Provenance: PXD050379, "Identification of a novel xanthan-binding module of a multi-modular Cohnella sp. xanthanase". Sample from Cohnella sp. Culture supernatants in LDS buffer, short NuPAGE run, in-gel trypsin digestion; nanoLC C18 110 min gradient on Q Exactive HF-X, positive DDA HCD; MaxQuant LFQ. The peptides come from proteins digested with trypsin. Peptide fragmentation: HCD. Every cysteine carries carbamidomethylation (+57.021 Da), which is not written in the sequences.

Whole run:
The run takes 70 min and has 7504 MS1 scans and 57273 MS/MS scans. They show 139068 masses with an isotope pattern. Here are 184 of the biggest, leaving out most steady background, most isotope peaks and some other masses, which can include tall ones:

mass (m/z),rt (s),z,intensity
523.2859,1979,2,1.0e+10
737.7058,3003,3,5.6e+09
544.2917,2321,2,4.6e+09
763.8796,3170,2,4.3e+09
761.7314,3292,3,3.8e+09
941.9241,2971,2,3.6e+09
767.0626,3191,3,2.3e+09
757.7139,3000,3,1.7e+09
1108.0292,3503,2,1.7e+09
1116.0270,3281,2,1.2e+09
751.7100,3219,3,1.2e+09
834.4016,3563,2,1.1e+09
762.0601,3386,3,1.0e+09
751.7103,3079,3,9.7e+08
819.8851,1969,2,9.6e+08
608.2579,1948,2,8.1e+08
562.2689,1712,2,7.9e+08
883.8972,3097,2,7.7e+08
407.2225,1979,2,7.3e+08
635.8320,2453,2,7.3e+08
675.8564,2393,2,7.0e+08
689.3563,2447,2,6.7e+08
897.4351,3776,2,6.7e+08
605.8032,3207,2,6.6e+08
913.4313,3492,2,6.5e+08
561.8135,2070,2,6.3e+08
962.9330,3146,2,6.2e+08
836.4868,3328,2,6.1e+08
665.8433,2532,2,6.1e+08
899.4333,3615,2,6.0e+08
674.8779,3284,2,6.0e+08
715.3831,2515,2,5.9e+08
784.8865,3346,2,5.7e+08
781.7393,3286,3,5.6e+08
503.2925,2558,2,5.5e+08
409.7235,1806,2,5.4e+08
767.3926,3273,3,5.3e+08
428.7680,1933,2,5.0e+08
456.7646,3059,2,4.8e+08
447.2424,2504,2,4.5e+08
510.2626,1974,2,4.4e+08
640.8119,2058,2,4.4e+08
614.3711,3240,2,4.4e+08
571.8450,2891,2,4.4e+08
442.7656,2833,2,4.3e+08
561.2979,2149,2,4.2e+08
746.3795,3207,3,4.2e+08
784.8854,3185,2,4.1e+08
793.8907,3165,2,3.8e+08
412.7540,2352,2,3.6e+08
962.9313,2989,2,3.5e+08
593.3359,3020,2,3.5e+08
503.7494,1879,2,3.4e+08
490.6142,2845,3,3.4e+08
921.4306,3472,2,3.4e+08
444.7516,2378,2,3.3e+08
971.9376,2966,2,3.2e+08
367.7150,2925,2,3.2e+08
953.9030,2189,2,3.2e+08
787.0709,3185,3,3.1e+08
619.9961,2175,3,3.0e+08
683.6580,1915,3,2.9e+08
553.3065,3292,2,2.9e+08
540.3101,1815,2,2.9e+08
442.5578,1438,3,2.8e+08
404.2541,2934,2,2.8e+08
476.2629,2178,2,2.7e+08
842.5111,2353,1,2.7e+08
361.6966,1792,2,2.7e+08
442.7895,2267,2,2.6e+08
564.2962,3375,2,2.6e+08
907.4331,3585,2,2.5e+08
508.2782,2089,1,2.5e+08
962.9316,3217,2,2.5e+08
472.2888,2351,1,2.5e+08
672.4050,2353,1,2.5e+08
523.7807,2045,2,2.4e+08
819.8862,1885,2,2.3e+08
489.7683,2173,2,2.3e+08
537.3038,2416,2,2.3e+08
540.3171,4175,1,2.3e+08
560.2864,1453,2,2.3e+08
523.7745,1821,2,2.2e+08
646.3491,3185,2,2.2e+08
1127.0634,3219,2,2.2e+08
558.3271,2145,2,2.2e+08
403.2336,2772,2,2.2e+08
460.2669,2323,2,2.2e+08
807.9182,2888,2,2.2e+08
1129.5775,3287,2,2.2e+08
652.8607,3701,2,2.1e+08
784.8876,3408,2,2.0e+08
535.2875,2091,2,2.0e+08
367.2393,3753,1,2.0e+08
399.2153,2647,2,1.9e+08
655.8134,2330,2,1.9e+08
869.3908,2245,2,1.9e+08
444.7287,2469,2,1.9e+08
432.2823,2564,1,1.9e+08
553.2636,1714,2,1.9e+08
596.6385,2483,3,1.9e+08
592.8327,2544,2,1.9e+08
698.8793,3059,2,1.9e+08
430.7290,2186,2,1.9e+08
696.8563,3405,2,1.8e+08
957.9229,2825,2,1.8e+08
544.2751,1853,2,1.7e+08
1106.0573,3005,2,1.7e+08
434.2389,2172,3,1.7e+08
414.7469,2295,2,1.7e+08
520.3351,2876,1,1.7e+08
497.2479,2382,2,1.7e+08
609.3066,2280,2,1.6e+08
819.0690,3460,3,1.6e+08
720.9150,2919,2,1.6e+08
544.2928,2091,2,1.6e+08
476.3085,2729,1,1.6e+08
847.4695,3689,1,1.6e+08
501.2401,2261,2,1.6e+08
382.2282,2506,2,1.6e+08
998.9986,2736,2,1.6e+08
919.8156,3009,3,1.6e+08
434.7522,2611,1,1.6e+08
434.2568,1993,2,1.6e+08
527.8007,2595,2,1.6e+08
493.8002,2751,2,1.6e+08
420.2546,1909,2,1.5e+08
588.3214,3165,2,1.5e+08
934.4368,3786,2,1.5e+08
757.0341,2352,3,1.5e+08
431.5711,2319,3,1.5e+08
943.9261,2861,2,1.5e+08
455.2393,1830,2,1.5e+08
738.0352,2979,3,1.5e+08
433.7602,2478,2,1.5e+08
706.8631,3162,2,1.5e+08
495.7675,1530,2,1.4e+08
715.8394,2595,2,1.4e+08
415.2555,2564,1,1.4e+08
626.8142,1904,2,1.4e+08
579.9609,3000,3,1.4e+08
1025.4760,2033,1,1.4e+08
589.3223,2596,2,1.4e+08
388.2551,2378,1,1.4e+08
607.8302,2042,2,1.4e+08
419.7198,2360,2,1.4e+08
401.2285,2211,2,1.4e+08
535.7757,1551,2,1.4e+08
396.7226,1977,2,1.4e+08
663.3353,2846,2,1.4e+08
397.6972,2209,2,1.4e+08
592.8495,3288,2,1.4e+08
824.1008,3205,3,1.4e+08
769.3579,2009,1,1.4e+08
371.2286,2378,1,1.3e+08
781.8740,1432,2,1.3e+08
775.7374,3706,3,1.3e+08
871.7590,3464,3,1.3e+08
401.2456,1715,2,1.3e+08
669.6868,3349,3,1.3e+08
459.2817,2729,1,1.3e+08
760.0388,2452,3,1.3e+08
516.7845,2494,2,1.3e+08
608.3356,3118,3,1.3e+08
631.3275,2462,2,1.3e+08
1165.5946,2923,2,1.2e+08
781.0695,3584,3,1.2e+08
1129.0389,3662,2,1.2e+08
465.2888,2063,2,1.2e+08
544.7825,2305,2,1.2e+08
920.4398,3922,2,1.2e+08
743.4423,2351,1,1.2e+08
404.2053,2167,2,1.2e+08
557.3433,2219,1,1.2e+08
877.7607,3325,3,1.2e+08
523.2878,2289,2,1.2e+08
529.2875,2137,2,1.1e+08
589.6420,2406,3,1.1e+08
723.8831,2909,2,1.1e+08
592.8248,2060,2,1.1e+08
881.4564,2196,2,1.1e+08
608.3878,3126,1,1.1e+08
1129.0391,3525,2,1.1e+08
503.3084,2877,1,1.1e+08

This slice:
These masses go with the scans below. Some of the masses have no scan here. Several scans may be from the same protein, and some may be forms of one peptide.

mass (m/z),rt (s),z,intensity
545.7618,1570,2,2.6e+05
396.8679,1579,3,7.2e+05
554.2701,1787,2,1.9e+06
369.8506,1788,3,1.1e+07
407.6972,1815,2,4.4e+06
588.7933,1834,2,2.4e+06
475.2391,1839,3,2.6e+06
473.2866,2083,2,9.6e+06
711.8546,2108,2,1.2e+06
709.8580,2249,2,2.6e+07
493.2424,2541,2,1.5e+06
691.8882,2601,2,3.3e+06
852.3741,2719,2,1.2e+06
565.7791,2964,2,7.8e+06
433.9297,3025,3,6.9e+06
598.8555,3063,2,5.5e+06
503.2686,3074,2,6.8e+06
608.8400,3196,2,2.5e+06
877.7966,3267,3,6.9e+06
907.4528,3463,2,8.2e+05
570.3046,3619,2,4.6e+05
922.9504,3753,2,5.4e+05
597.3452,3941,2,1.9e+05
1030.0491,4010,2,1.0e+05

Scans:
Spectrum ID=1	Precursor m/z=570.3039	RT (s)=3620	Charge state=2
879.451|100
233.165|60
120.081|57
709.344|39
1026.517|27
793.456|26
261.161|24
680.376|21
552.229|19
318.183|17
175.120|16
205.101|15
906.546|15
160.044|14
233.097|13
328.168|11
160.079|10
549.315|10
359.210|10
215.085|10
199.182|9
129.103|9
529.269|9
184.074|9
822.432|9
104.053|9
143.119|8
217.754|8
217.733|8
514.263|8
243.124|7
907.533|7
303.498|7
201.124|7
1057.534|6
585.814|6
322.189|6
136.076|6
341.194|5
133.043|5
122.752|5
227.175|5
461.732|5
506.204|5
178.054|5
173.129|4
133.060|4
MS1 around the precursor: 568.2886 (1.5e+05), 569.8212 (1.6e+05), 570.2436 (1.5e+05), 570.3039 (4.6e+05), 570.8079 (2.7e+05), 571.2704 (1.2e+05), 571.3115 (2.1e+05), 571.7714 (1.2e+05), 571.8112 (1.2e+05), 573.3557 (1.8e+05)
Candidates:
- IFGICNIFR (90%)
From: DUF350 domain-containing protein (KB449_06635, A0ABT6TCR8, Cohnella hashimotonis)
Peak identities: 879.45 (y7), 233.17 (a2), 120.08 (immonium F), 709.34 (y5), 1026.52 (y8), 261.16 (b2), 318.18 (b3), 175.12 (y1), 549.32 (y4), 822.43 (y6), 322.19 (y2), 133.04 (immonium C(cam))

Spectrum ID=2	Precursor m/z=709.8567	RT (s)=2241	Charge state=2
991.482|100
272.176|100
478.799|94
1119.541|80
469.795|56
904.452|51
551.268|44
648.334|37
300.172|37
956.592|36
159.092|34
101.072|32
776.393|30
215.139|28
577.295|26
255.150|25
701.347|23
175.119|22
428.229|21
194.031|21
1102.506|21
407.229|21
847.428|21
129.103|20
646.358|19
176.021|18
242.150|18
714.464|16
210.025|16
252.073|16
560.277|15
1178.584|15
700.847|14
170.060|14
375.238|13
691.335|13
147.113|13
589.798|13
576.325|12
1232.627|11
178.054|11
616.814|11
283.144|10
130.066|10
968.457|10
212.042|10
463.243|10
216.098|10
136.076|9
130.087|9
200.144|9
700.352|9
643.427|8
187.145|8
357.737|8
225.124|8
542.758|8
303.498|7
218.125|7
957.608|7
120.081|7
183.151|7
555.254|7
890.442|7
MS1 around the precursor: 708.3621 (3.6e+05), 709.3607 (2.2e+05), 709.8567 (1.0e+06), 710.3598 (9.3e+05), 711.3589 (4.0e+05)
Candidates:
- WLQSGAQASDTVR (99%)
From: Small ribosomal subunit protein bS16 (rpsP, A0ABT6THE4, Cohnella hashimotonis)
Peak identities: 991.48 (y10), 272.18 (a2), 1119.54 (y11), 904.45 (y9), 551.27 (y11-H2O²⁺), 648.33 (y6), 300.17 (b2), 159.09 (immonium W), 101.07 (immonium Q), 776.39 (y7), 577.30 (y5), 701.35 (prec-NH3²⁺), 175.12 (y1), 428.23 (b3), 1102.51 (y11-NH3), 847.43 (y8), 242.15 (int(LQ)), 560.28 (y11²⁺), 700.85 (prec-H2O²⁺), 375.24 (y3), 1232.63 (y12), 616.81 (y12²⁺), 216.10 (int(QS)), 555.25 (b5-NH3)

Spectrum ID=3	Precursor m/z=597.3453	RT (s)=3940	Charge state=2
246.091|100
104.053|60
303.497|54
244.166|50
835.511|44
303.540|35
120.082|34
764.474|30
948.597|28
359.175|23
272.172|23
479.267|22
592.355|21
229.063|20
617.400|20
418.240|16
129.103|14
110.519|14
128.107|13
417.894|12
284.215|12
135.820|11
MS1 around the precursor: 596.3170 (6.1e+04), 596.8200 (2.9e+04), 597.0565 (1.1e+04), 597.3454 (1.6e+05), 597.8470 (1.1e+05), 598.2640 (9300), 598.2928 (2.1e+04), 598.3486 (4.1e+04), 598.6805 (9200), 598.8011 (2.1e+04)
Candidates:
- MNIAFFLLPK (99%)
From: CBS domain-containing protein (KB449_31435, A0ABT6TRK9, Cohnella hashimotonis)
Peak identities: 246.09 (b2), 104.05 (immonium M), 244.17 (y2), 835.51 (y7), 120.08 (immonium F), 764.47 (y6), 948.60 (y8), 359.18 (b3), 479.27 (int(IAFF)), 229.06 (b2-NH3), 617.40 (y5), 129.10 (y1-H2O)

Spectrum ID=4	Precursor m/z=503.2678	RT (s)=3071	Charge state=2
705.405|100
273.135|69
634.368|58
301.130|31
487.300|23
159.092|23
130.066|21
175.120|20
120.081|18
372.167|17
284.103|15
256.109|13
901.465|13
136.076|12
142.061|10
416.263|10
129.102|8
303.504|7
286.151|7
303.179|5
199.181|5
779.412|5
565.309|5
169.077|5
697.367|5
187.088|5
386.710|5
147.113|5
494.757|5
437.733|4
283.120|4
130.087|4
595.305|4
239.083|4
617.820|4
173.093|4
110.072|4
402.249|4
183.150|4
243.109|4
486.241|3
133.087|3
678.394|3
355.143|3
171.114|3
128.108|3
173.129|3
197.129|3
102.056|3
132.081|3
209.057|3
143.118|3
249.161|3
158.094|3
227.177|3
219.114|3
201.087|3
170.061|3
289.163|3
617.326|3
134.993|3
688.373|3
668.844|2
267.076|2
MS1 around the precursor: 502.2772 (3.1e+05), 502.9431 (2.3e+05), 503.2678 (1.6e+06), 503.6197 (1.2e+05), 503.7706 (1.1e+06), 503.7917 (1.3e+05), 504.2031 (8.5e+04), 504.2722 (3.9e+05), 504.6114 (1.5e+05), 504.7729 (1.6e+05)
Candidates:
- NWAFALQR (99%)
From: Succinate dehydrogenase cytochrome b558 subunit (KB449_05215, A0ABT6TEF5, Cohnella hashimotonis)
Peak identities: 705.41 (y6), 273.14 (a2), 634.37 (y5), 301.13 (b2), 487.30 (y4), 159.09 (immonium W), 175.12 (y1), 120.08 (immonium F), 372.17 (b3), 284.10 (b2-NH3), 416.26 (y3), 286.15 (y2-NH3), 303.18 (y2), 494.76 (prec-NH3²⁺), 437.73 (y7-NH3²⁺), 283.12 (b2-H2O), 355.14 (b3-NH3), 158.09 (y1-NH3), 219.11 (int(AF)), 688.37 (y6-NH3)

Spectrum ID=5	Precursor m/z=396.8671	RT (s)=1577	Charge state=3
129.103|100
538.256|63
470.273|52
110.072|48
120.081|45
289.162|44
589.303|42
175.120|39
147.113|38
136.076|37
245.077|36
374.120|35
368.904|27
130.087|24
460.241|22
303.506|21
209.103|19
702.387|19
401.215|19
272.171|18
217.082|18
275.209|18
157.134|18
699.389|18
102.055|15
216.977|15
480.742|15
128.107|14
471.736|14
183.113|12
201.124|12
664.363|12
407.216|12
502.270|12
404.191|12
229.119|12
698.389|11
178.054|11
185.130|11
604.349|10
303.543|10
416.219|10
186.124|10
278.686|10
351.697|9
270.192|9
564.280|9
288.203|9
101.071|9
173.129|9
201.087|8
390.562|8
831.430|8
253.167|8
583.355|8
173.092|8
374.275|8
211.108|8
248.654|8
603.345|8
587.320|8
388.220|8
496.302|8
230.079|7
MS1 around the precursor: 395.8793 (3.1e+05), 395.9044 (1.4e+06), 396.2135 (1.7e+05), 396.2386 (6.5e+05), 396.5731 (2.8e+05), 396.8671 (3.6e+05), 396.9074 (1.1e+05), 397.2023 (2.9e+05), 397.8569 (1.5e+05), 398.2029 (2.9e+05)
Candidates:
- IDEEIGKDNR (99%)
From: DUF350 domain-containing protein (KB449_06635, A0ABT6TCR8, Cohnella hashimotonis)
Peak identities: 538.26 (y9²⁺), 289.16 (y2), 589.30 (y5), 175.12 (y1), 374.12 (int(DEE)), 702.39 (y6), 102.06 (immonium E), 480.74 (y8²⁺), 471.74 (y8-H2O²⁺), 201.12 (a2), 407.22 (y7-H2O²⁺), 404.19 (y3), 229.12 (b2), 416.22 (y7²⁺), 351.70 (y6²⁺), 831.43 (y7), 211.11 (b2-H2O)
Probable second peptide in the scan: LRAEIDNVKK [z=3] - 147.11 (y1), 270.19 (b2), 275.21 (y2), 374.28 (y3), 470.27 (b4), 583.36 (b5), 603.35 (y5), 698.39 (b6)

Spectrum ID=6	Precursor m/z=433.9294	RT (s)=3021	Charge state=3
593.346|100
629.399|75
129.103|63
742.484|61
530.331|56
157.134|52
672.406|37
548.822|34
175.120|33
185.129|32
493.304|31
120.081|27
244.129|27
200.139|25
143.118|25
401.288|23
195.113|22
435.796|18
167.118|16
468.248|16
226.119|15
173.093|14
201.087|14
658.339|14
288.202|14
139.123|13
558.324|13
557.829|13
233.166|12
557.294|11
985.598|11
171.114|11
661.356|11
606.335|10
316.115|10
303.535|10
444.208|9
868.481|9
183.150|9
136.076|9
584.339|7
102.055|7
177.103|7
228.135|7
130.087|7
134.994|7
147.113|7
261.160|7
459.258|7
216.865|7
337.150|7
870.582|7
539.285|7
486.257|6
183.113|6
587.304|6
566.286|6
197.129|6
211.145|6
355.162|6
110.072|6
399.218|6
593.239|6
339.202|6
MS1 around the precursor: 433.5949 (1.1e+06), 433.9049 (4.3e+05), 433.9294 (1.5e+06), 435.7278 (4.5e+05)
Candidates:
- IAEDKLVELIR picked at isotope +1 (99%)
From: S-adenosylmethionine synthase (metK, A0ABT6TUT0, Cohnella hashimotonis)
Peak identities: 593.35 (y10²⁺), 629.40 (y5), 742.48 (y6), 530.33 (y4), 157.13 (a2), 548.82 (y9-H2O²⁺), 175.12 (y1), 185.13 (b2), 493.30 (y8²⁺), 244.13 (int(DK)), 401.29 (y3), 435.80 (y7²⁺), 167.12 (b2-H2O), 173.09 (int(AE-CO)), 201.09 (int(AE)), 288.20 (y2), 557.83 (y9²⁺), 557.29 (b5), 985.60 (y8), 316.12 (int(AED)), 444.21 (int(AEDK)), 584.34 (y10-H2O²⁺), 102.06 (immonium E), 870.58 (y7), 539.29 (b5-H2O), 486.26 (int(EDKL))

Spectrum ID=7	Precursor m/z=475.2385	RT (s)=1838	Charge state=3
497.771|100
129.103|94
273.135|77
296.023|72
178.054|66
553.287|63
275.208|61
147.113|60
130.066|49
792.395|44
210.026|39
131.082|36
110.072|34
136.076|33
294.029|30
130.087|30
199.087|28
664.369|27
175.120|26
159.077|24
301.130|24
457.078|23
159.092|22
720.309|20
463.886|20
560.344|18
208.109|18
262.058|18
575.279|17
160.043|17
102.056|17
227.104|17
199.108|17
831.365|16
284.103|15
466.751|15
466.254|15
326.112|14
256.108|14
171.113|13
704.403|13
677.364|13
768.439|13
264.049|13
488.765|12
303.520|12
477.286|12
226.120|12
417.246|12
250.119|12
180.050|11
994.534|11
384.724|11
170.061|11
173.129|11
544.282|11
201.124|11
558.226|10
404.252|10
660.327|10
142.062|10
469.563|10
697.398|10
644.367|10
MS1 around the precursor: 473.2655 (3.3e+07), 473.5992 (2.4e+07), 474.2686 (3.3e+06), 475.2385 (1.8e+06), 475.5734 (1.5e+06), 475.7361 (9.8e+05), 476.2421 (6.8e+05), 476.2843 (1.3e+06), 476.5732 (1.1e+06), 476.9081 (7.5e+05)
Candidates:
- NWEPEAHGIDKK (99%)
From: 3-oxoacyl-[acyl-carrier-protein] synthase 2 (fabF, A0ABT6THJ4, Cohnella hashimotonis)
Peak identities: 497.77 (y9²⁺), 129.10 (y1-H2O), 273.14 (a2), 553.29 (y10-H2O²⁺), 275.21 (y2), 147.11 (y1), 110.07 (immonium H), 130.09 (y1-NH3), 301.13 (b2), 159.09 (immonium W), 560.34 (y5), 102.06 (immonium E), 284.10 (b2-NH3), 768.44 (y7), 488.77 (y9-H2O²⁺), 994.53 (y9), 384.72 (y7²⁺), 469.56 (prec-NH3³⁺), 697.40 (y6)

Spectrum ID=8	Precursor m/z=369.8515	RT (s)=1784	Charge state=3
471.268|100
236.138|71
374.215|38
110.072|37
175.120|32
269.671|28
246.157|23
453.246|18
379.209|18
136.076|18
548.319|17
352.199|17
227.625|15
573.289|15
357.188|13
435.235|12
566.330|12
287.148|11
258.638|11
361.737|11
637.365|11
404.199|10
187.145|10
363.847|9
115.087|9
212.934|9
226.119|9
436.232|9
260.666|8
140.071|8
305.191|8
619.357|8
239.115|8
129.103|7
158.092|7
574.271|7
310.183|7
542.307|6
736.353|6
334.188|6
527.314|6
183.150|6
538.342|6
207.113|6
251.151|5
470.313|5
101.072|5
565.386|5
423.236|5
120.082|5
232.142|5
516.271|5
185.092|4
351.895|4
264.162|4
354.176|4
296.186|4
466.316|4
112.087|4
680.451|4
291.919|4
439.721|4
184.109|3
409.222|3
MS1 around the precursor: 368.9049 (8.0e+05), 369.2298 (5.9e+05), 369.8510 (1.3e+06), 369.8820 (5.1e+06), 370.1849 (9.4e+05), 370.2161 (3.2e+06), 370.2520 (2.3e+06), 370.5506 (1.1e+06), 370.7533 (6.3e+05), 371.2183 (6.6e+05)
Candidates:
- QTAAYGHFGR (99%)
From: S-adenosylmethionine synthase (metK, A0ABT6TUT0, Cohnella hashimotonis)
Peak identities: 110.07 (immonium H), 175.12 (y1), 379.21 (y3), 136.08 (immonium Y), 573.29 (y5), 287.15 (y5²⁺), 258.64 (y4²⁺), 404.20 (y7²⁺), 363.85 (prec-H2O³⁺), 158.09 (y1-NH3), 736.35 (y6), 101.07 (a1), 120.08 (immonium F), 232.14 (y2), 516.27 (y4), 354.18 (b4-H2O), 112.09 (immonium R-NH3), 439.72 (y8²⁺)

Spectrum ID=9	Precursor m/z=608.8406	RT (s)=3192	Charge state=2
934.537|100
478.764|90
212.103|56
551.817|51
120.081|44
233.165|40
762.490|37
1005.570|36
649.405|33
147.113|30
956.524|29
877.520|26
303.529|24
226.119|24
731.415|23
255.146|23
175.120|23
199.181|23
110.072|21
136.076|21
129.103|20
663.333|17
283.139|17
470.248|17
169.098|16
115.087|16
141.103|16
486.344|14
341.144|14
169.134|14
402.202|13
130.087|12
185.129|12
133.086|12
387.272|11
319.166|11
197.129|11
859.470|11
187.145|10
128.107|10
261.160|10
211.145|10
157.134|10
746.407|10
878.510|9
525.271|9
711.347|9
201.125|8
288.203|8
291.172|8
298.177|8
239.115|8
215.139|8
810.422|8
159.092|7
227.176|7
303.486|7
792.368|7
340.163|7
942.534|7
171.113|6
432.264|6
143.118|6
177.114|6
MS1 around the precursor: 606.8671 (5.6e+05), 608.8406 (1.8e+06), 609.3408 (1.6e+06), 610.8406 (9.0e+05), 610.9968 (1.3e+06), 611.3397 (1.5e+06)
Candidates:
- NPELAKEFLR (70%)
- something unlisted (30%)
From: Carbohydrate ABC transporter substrate-binding protein (KB449_28720, A0ABT6TRK0, Cohnella hashimotonis), if the peptide is right
Peak identities: 212.10 (b2), 551.82 (y9²⁺), 120.08 (immonium F), 1005.57 (y8), 175.12 (y1), 341.14 (b3), 525.27 (b5), 288.20 (y2)

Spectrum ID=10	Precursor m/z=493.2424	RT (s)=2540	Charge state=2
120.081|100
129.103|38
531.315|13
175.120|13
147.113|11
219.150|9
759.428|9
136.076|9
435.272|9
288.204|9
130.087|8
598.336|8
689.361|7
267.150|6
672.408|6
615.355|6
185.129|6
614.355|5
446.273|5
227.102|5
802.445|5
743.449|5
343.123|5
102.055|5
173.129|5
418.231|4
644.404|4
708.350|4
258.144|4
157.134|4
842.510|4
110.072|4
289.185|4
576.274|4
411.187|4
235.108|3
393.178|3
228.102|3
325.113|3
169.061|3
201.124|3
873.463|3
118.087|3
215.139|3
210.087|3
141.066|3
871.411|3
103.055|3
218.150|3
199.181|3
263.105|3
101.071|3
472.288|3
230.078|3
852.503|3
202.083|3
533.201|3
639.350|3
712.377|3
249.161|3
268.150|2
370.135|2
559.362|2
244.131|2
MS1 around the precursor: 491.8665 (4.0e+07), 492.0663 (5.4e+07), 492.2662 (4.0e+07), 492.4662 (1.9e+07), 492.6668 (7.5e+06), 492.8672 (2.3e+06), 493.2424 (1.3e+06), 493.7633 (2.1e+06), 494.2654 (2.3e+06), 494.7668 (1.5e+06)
Candidates:
- EGSNYFLR (99%)
From: Ribosome maturation factor RimP (rimP, A0ABT6TH54, Cohnella hashimotonis)
Peak identities: 120.08 (immonium F), 175.12 (y1), 136.08 (immonium Y), 435.27 (y3), 288.20 (y2), 598.34 (y4), 102.06 (a1), 169.06 (b2-H2O), 533.20 (b5-H2O), 712.38 (y5), 370.14 (b4-H2O)

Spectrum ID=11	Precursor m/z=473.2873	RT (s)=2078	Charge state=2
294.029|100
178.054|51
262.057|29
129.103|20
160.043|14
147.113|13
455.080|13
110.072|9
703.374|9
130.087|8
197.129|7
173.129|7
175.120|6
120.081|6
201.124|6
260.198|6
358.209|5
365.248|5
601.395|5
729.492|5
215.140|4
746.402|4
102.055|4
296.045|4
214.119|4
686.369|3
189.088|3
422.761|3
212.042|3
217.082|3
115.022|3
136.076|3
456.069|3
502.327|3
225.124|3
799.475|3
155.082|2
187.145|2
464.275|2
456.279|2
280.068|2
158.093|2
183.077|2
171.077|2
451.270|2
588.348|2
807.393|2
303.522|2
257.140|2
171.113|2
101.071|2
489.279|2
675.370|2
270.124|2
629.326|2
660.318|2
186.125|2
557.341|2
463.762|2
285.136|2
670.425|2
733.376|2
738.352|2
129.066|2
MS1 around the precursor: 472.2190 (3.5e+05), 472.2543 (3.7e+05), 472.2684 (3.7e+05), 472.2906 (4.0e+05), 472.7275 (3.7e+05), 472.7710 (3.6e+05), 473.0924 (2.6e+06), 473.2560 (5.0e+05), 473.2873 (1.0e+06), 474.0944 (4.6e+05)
Candidates:
- TDKVELLK (90%)
From: S-adenosylmethionine synthase (metK, A0ABT6TUT0, Cohnella hashimotonis)
Peak identities: 129.10 (y1-H2O), 147.11 (y1), 130.09 (y1-NH3), 260.20 (y2), 365.25 (y6²⁺), 601.40 (y5), 729.49 (y6), 102.06 (immonium E), 686.37 (b6), 189.09 (a2), 422.76 (y7²⁺), 217.08 (b2), 502.33 (y4), 464.28 (prec-H2O²⁺)

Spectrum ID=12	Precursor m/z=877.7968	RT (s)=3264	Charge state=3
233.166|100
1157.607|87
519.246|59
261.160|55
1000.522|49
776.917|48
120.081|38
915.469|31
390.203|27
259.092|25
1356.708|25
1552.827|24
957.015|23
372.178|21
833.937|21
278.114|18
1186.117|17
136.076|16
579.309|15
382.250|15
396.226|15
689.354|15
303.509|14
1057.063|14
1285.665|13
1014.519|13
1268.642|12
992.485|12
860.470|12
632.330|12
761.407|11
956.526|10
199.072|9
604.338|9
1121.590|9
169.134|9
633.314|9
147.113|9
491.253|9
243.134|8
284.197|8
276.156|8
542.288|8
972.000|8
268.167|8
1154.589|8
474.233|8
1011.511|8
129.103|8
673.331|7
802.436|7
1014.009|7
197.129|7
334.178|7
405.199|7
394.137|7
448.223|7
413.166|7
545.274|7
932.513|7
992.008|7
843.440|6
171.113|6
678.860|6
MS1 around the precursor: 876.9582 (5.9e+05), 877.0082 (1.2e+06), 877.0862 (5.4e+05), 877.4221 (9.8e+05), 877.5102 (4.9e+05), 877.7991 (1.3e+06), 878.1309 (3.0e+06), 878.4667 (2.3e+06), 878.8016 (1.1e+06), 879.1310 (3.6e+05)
Candidates:
- FIEEIGIYNPVAQPAEVKIDEEK (99%)
From: Small ribosomal subunit protein bS16 (rpsP, A0ABT6THE4, Cohnella hashimotonis)
Peak identities: 233.17 (a2), 1157.61 (y10), 519.25 (b4), 261.16 (b2), 1000.52 (y18²⁺), 776.92 (y14²⁺), 120.08 (immonium F), 915.47 (y16²⁺), 390.20 (b3), 259.09 (int(EE)), 1356.71 (y12), 1552.83 (y14), 372.18 (int(IEE)), 833.94 (y15²⁺), 278.11 (int(YN)), 1186.12 (y21²⁺), 136.08 (immonium Y), 579.31 (y10²⁺), 396.23 (int(PVAQ)), 689.35 (b6), 1057.06 (y19²⁺), 1285.67 (y11), 1268.64 (y11-NH3), 860.47 (y7), 632.33 (b5), 761.41 (y6), 604.34 (a5), 1121.59 (y20²⁺), 169.13 (int(PV-CO)), 633.31 (y5), 147.11 (y1), 491.25 (a4), 243.13 (int(IE)), 284.20 (int(IGI)), 276.16 (y2), 268.17 (int(PVA)), 474.23 (int(YNPV)), 129.10 (y1-H2O), 802.44 (b7), 197.13 (int(PV)), 334.18 (int(GIY)), 405.20 (y3), 448.22 (int(GIYN)), 992.01 (y18-NH3²⁺), 843.44 (y7-NH3), 171.11 (int(IG)), 678.86 (y12²⁺)

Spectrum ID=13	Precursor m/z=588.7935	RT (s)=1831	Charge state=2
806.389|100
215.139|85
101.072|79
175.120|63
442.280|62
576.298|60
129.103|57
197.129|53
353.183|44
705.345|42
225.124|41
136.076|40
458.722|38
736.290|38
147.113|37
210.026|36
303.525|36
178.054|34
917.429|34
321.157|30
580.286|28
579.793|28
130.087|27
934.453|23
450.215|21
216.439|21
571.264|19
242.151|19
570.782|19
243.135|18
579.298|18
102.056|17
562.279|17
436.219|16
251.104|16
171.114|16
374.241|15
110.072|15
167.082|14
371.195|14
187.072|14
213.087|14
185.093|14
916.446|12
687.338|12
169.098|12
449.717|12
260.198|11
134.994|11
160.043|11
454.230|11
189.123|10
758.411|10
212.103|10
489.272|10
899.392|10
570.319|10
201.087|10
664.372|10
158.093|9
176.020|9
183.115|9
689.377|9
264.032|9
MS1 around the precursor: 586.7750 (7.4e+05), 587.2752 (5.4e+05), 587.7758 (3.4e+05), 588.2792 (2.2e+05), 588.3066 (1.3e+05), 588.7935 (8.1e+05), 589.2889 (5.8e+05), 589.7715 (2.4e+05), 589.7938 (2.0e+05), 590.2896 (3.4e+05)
Candidates:
- ELQTESDNLK (99%)
From: Serine--tRNA ligase (serS, A0ABT6TR63, Cohnella hashimotonis)
Peak identities: 806.39 (y7), 215.14 (a2), 101.07 (immonium Q), 576.30 (y5), 129.10 (y1-H2O), 353.18 (b3-H2O), 705.35 (y6), 225.12 (b2-H2O), 458.72 (y8-H2O²⁺), 147.11 (y1), 917.43 (y8-NH3), 580.29 (prec-NH3²⁺), 579.79 (prec-H2O²⁺), 130.09 (y1-NH3), 934.45 (y8), 242.15 (int(LQ)), 243.14 (b2), 102.06 (a1), 374.24 (y3), 371.20 (b3), 916.45 (y8-H2O), 687.34 (y6-H2O), 260.20 (y2), 454.23 (b4-H2O), 489.27 (y4)

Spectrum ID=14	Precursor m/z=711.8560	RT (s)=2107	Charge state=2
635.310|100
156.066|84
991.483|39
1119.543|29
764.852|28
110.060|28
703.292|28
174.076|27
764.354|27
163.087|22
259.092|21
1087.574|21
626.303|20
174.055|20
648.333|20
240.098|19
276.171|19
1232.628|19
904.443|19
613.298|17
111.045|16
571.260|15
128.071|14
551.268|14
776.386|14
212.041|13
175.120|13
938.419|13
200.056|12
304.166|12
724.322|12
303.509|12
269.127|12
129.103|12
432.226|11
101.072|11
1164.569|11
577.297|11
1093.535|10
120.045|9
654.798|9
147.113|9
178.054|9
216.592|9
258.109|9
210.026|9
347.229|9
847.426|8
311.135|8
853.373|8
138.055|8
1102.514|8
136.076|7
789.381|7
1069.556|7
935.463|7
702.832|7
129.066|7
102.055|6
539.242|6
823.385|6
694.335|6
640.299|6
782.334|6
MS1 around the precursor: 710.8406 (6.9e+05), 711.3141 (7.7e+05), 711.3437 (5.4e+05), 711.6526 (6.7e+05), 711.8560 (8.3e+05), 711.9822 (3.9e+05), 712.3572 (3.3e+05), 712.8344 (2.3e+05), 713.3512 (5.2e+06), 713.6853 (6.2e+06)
Compared with scan 2, the neutral mass is about 4.00 Da heavier. The peaks in common include scan 2's y1, y5, y6, y7, y8, y10, y11 and y12. Moved by the same mass: scan 2's b2 to 304.17, b3 to 432.23.
Candidates:
- W[Trp->Kynurenin]LQSGAQASDTVR (90%)
From: Small ribosomal subunit protein bS16 (rpsP, A0ABT6THE4, Cohnella hashimotonis)
Peak identities: 991.48 (y10), 1119.54 (y11), 163.09 (a1), 648.33 (y6), 276.17 (a2), 1232.63 (y12), 551.27 (y11-H2O²⁺), 776.39 (y7), 175.12 (y1), 304.17 (b2), 432.23 (b3), 101.07 (immonium Q), 577.30 (y5), 847.43 (y8), 1102.51 (y11-NH3)

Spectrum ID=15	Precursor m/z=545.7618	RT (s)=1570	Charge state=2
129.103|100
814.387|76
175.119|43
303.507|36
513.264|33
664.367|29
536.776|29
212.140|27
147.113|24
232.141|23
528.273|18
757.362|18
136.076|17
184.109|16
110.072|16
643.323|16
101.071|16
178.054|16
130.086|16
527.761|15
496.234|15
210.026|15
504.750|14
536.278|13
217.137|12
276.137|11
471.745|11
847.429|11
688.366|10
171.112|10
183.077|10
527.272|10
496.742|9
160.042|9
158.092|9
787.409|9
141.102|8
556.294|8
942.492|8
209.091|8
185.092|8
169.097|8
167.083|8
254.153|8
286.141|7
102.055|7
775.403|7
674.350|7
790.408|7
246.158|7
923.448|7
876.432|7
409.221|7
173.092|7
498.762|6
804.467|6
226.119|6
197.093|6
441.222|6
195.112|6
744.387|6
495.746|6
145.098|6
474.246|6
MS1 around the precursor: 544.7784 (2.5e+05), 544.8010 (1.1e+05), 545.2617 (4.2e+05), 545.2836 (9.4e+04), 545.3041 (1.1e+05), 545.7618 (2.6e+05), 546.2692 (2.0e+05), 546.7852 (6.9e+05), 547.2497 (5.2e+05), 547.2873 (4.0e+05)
Candidates:
- M[Oxidation]KGNSFYAR picked at isotope +1 (99%)
From: Succinate dehydrogenase cytochrome b558 subunit (KB449_05215, A0ABT6TEF5, Cohnella hashimotonis)
Peak identities: 814.39 (y7), 175.12 (y1), 513.26 (prec-CH4SO²⁺), 212.14 (b2-CH4SO), 757.36 (y6), 136.08 (immonium Y), 643.32 (y5), 276.14 (b2), 471.75 (y8²⁺), 158.09 (y1-NH3), 556.29 (y4), 942.49 (y8), 246.16 (y2), 409.22 (y3)

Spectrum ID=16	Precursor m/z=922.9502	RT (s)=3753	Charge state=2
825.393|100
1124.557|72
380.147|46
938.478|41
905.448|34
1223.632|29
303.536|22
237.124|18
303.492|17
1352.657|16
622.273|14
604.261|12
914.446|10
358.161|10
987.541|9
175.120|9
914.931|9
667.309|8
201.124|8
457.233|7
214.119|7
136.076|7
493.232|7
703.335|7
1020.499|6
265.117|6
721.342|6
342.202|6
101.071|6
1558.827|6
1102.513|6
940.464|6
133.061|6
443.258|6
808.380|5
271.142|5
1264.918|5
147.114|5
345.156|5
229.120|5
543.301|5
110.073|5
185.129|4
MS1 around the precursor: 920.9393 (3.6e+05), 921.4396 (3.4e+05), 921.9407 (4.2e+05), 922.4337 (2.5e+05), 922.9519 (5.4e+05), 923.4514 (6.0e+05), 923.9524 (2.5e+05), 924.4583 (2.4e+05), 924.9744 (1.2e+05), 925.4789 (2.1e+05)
Candidates:
- TYDLEVWLPSMATYR (99%)
From: Serine--tRNA ligase (serS, A0ABT6TR63, Cohnella hashimotonis)
Peak identities: 825.39 (y7), 1124.56 (y9), 380.15 (b3), 938.48 (y8), 1223.63 (y10), 237.12 (a2), 1352.66 (y11), 622.27 (b5), 604.26 (b5-H2O), 914.45 (prec-NH3²⁺), 358.16 (int(DLE)), 175.12 (y1), 201.12 (int(DL-CO)), 457.23 (int(DLEV)), 136.08 (immonium Y), 493.23 (b4), 703.34 (b6-H2O), 1020.50 (b8), 265.12 (b2), 721.34 (b6), 342.20 (int(LEV)), 808.38 (y7-NH3), 229.12 (int(DL))

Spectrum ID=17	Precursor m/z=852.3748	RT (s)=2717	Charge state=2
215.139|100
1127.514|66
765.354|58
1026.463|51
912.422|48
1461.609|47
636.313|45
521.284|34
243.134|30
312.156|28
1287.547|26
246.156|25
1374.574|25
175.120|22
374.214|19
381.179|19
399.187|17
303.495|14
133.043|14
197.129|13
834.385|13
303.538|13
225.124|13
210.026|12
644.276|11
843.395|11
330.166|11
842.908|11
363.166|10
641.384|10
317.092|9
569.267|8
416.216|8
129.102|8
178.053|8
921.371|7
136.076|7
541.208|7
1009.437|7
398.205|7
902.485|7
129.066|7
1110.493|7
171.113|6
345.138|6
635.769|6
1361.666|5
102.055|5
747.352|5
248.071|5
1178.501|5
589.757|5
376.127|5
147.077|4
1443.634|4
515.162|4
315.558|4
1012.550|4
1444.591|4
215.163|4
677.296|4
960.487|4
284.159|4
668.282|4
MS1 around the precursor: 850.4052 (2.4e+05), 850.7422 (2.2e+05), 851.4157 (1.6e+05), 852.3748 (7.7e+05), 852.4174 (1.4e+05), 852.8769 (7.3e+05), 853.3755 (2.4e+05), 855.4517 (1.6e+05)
Candidates:
- EISSCTNFEDFQAR (99%)
From: Serine--tRNA ligase (serS, A0ABT6TR63, Cohnella hashimotonis)
Peak identities: 215.14 (a2), 1127.51 (y9), 765.35 (y6), 1026.46 (y8), 912.42 (y7), 1461.61 (y12), 636.31 (y5), 521.28 (y4), 243.13 (b2), 312.16 (b3-H2O), 1287.55 (y10), 246.16 (y2), 1374.57 (y11), 175.12 (y1), 374.21 (y3), 399.19 (b4-H2O), 133.04 (immonium C(cam)), 225.12 (b2-H2O), 644.28 (y10²⁺), 330.17 (b3), 363.17 (int(TNF)), 921.37 (b8-H2O), 1009.44 (y8-NH3), 1110.49 (y9-NH3), 635.77 (y10-NH3²⁺), 102.06 (a1), 248.07 (int(SC)), 376.13 (int(CTN)), 1444.59 (y12-NH3)

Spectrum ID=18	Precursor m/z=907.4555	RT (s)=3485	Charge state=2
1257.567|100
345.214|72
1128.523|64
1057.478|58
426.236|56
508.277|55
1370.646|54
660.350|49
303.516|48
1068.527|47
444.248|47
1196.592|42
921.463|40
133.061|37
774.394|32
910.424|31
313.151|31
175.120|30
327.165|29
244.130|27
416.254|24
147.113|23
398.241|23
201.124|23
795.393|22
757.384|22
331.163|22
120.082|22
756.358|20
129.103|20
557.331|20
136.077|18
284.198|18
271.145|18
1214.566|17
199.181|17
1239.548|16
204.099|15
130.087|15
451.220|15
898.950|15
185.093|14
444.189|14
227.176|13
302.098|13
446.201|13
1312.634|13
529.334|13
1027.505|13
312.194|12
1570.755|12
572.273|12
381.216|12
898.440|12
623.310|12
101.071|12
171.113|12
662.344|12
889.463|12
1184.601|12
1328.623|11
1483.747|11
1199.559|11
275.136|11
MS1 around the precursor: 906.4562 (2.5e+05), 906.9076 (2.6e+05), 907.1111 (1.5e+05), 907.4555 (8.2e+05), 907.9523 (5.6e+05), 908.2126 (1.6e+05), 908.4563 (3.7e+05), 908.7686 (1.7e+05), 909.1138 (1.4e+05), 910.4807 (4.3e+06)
Candidates:
- SGVSLIEAFDTADYPTK (90%)
From: 3-oxoacyl-[acyl-carrier-protein] synthase 2 (fabF, A0ABT6THJ4, Cohnella hashimotonis)
Peak identities: 1257.57 (y11), 345.21 (y3), 1128.52 (y10), 1057.48 (y9), 426.24 (b5-H2O), 508.28 (y4), 1370.65 (y12), 444.25 (b5), 910.42 (y8), 313.15 (b4-H2O), 244.13 (b3), 416.25 (a5), 147.11 (y1), 201.12 (int(SL)), 795.39 (y7), 331.16 (b4), 120.08 (immonium F), 129.10 (y1-H2O), 557.33 (b6), 136.08 (immonium Y), 199.18 (int(LI-CO)), 1239.55 (y11-H2O), 130.09 (y1-NH3), 898.95 (prec-H2O²⁺ isotope), 227.18 (int(LI)), 529.33 (a6), 1570.76 (y14), 898.44 (prec-H2O²⁺), 623.31 (y5), 1483.75 (y13)

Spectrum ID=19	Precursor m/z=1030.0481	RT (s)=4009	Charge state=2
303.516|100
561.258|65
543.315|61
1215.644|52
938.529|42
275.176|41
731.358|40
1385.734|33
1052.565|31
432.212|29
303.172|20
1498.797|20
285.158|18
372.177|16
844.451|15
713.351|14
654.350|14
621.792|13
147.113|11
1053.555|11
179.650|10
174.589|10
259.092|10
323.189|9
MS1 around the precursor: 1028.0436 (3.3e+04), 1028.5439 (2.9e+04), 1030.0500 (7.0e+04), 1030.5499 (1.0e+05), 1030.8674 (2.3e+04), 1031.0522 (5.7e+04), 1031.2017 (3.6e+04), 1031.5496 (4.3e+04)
Candidates:
- [Acetyl]-FIEEIGIYNPVAQPAEVK (85%)
- something unlisted (15%)
From: Small ribosomal subunit protein bS16 (rpsP, A0ABT6THE4, Cohnella hashimotonis)
Peak identities: 561.26 (b4), 543.32 (y5), 1215.64 (y11), 938.53 (y9), 275.18 (a2), 731.36 (b6), 1385.73 (y13), 1052.57 (y10), 432.21 (b3), 303.17 (b2), 1498.80 (y14), 285.16 (b2-H2O), 372.18 (int(IEE)), 844.45 (b7), 713.35 (b6-H2O), 654.35 (y6-NH3), 147.11 (y1), 259.09 (int(EE))

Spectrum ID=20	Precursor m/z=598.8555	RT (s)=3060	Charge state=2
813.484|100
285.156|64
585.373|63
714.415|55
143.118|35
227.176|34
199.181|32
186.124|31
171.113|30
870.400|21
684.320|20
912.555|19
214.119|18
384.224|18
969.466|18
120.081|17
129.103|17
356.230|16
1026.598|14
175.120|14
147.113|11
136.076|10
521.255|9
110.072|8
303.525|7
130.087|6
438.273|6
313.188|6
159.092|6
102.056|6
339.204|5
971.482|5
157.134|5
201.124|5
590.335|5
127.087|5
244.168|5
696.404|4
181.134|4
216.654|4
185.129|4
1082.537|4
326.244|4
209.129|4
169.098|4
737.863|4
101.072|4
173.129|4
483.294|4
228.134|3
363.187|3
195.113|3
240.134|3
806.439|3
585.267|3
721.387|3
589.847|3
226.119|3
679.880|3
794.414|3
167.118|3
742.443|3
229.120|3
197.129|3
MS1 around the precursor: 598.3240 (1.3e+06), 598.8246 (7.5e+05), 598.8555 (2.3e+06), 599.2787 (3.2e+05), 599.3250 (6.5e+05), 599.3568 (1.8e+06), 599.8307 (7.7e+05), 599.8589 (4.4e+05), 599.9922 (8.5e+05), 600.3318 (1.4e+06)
Candidates:
- GINVVEPSLIR (99%)
From: Metal-dependent carboxypeptidase (KB449_11495, A0ABT6TFI9, Cohnella hashimotonis)
Peak identities: 813.48 (y7), 285.16 (b3), 585.37 (y5), 714.42 (y6), 143.12 (a2), 227.18 (int(LI)), 199.18 (int(LI-CO)), 186.12 (int(NV-CO)), 171.11 (b2), 912.56 (y8), 214.12 (int(NV)), 384.22 (b4), 356.23 (a4), 1026.60 (y9), 175.12 (y1), 313.19 (int(NVV)), 102.06 (immonium E), 201.12 (int(SL)), 696.40 (y6-H2O), 173.13 (int(SL-CO)), 483.29 (b5), 228.13 (int(IN)), 589.85 (prec-H2O²⁺), 229.12 (int(VE))

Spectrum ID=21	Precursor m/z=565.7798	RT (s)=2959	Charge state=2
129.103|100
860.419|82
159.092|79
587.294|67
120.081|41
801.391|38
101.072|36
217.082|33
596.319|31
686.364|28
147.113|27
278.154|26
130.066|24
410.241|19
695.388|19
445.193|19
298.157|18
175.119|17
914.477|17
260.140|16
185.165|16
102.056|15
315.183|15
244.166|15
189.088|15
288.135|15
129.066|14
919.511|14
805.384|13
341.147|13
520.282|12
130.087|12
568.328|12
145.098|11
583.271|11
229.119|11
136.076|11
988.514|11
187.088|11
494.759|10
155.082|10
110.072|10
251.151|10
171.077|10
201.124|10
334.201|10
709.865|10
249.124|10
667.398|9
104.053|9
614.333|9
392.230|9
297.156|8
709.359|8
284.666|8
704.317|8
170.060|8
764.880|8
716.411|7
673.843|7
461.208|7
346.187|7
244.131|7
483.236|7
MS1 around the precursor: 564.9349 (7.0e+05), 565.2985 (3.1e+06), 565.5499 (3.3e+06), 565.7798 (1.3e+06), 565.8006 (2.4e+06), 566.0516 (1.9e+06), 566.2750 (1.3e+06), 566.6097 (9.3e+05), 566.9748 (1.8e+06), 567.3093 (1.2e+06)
Candidates:
- TDIDVPWER (98%)
From: S-adenosylmethionine synthase (metK, A0ABT6TUT0, Cohnella hashimotonis)
Peak identities: 159.09 (immonium W), 587.29 (y4), 801.39 (y6), 217.08 (b2), 686.36 (y5), 445.19 (b4), 175.12 (y1), 914.48 (y7), 102.06 (immonium E), 189.09 (a2)
Probable second peptide in the scan: EGKIWVQAATWKPGADIEMK [z=4] - 147.11 (y1), 278.15 (y2), 520.28 (y4), 614.33 (b5), 860.42 (y8), 988.51 (y9)

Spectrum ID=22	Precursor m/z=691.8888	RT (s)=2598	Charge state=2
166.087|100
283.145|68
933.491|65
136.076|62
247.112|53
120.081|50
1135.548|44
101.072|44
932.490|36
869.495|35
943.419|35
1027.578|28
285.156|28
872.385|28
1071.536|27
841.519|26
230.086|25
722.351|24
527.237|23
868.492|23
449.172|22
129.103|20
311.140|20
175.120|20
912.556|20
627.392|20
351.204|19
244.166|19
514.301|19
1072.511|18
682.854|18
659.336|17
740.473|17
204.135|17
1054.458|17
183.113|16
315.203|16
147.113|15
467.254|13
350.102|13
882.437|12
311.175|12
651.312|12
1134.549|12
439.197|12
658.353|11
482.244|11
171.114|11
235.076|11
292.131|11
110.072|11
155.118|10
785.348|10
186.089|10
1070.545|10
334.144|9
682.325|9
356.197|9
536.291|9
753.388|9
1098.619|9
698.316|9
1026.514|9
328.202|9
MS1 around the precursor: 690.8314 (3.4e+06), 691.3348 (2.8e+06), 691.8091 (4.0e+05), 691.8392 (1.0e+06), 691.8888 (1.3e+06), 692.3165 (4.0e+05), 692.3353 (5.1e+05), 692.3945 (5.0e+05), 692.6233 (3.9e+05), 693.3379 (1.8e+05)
Candidates:
- LGNADATIIAQAPK (99%)
From: 2-C-methyl-D-erythritol 2,4-cyclodiphosphate synthase (ispF, A0A3D9HT50, Cohnella phaseoli)
Peak identities: 101.07 (immonium Q), 1027.58 (y10), 285.16 (b3), 841.52 (y8), 129.10 (y1-H2O), 912.56 (y9), 627.39 (y6), 244.17 (y2), 514.30 (y5), 740.47 (y7), 315.20 (y3), 147.11 (y1), 171.11 (b2), 356.20 (b4), 1098.62 (y11), 328.20 (a4)
Probable second peptide in the scan: VM[Oxidation]SDPIADM[Oxidation]LTR [z=2] - 175.12 (y1), 247.11 (b2), 334.14 (b3), 449.17 (b4), 536.29 (y4), 651.31 (y5), 722.35 (y6), 932.49 (y8), 1134.55 (y10)

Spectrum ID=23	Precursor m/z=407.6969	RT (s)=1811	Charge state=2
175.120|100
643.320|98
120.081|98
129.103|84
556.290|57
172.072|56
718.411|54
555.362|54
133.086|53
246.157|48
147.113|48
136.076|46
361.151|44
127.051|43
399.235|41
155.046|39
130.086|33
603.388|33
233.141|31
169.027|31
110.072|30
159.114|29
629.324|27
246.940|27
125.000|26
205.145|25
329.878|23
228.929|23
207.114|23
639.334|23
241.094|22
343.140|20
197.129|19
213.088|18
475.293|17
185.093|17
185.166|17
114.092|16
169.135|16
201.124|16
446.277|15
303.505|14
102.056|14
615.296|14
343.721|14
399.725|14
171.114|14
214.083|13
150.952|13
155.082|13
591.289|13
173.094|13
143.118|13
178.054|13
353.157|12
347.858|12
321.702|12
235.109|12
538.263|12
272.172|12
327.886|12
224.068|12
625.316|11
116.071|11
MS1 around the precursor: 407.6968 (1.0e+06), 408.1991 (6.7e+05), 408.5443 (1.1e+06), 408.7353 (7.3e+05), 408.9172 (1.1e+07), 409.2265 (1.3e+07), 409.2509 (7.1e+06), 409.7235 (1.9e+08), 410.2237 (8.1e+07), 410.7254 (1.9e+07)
Candidates:
- GNSFYAR (55%)
- something unlisted (45%)
From: Succinate dehydrogenase cytochrome b558 subunit (KB449_05215, A0ABT6TEF5, Cohnella hashimotonis), if the peptide is right
Peak identities: 175.12 (y1), 643.32 (y5), 120.08 (immonium F), 556.29 (y4), 172.07 (b2), 246.16 (y2), 136.08 (immonium Y), 155.05 (b2-NH3), 241.09 (b3-H2O), 625.32 (y5-H2O)

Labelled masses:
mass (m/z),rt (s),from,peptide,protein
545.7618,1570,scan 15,M[Oxidation]KGNSFYAR picked at isotope +1,Succinate dehydrogenase cytochrome b558 subunit (A0ABT6TEF5)
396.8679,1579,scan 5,IDEEIGKDNR,DUF350 domain-containing protein (A0ABT6TCR8)
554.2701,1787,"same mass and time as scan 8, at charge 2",QTAAYGHFGR,metK
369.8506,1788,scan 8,QTAAYGHFGR,metK
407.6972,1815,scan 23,GNSFYAR (uncertain),"Succinate dehydrogenase cytochrome b558 subunit (A0ABT6TEF5), if the peptide is right"
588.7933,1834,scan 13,ELQTESDNLK,serS
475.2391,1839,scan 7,NWEPEAHGIDKK,fabF
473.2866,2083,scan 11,TDKVELLK,metK
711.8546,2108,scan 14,W[Trp->Kynurenin]LQSGAQASDTVR,rpsP
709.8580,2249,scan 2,WLQSGAQASDTVR,rpsP
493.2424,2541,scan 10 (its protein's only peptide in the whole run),EGSNYFLR,rimP (rests on one peptide)
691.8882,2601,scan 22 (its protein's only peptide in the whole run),LGNADATIIAQAPK,ispF (rests on one peptide)
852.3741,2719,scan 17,EISSCTNFEDFQAR,serS
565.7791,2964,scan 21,TDIDVPWER,metK
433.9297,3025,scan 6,IAEDKLVELIR picked at isotope +1,metK
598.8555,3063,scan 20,GINVVEPSLIR,Metal-dependent carboxypeptidase (A0ABT6TFI9)
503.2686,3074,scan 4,NWAFALQR,Succinate dehydrogenase cytochrome b558 subunit (A0ABT6TEF5)
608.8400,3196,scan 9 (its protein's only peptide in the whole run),NPELAKEFLR (uncertain),"Carbohydrate ABC transporter substrate-binding protein (A0ABT6TRK0), if the peptide is right (rests on one peptide)"
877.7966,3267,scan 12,FIEEIGIYNPVAQPAEVKIDEEK,rpsP
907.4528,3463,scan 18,SGVSLIEAFDTADYPTK,fabF
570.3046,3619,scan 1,IFGICNIFR,DUF350 domain-containing protein (A0ABT6TCR8)
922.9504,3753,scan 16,TYDLEVWLPSMATYR,serS
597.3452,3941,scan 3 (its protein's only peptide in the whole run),MNIAFFLLPK,CBS domain-containing protein (A0ABT6TRK9) (rests on one peptide)
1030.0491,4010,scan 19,[Acetyl]-FIEEIGIYNPVAQPAEVK,rpsP

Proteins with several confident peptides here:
- Scans 1 and 5: 2 peptides of DUF350 domain-containing protein (KB449_06635, A0ABT6TCR8, Cohnella hashimotonis). These scans cover residues 63-71 and 110-119 of its 143 residues.
- Scans 2, 12, 14 and 19: 3 peptides of Small ribosomal subunit protein bS16 (rpsP, A0ABT6THE4, Cohnella hashimotonis). These scans cover residues 33-55 and 59-71 of its 90 residues.
- Scans 4 and 15: 2 peptides of Succinate dehydrogenase cytochrome b558 subunit (KB449_05215, A0ABT6TEF5, Cohnella hashimotonis). These scans cover residues 1-9 and 93-100 of its 221 residues. Scan 23 may belong here too.
- Scans 6, 8, 11 and 21: 4 peptides of S-adenosylmethionine synthase (metK, A0ABT6TUT0, Cohnella hashimotonis). These scans cover residues 337-347 and 370-396 of its 401 residues.
- Scans 7 and 18: 2 peptides of 3-oxoacyl-[acyl-carrier-protein] synthase 2 (fabF, A0ABT6THJ4, Cohnella hashimotonis). These scans cover residues 32-48 and 55-66 of its 413 residues.
- Scans 13, 16 and 17: 3 peptides of Serine--tRNA ligase (serS, A0ABT6TR63, Cohnella hashimotonis). These scans cover residues 40-49 and 334-362 of its 428 residues.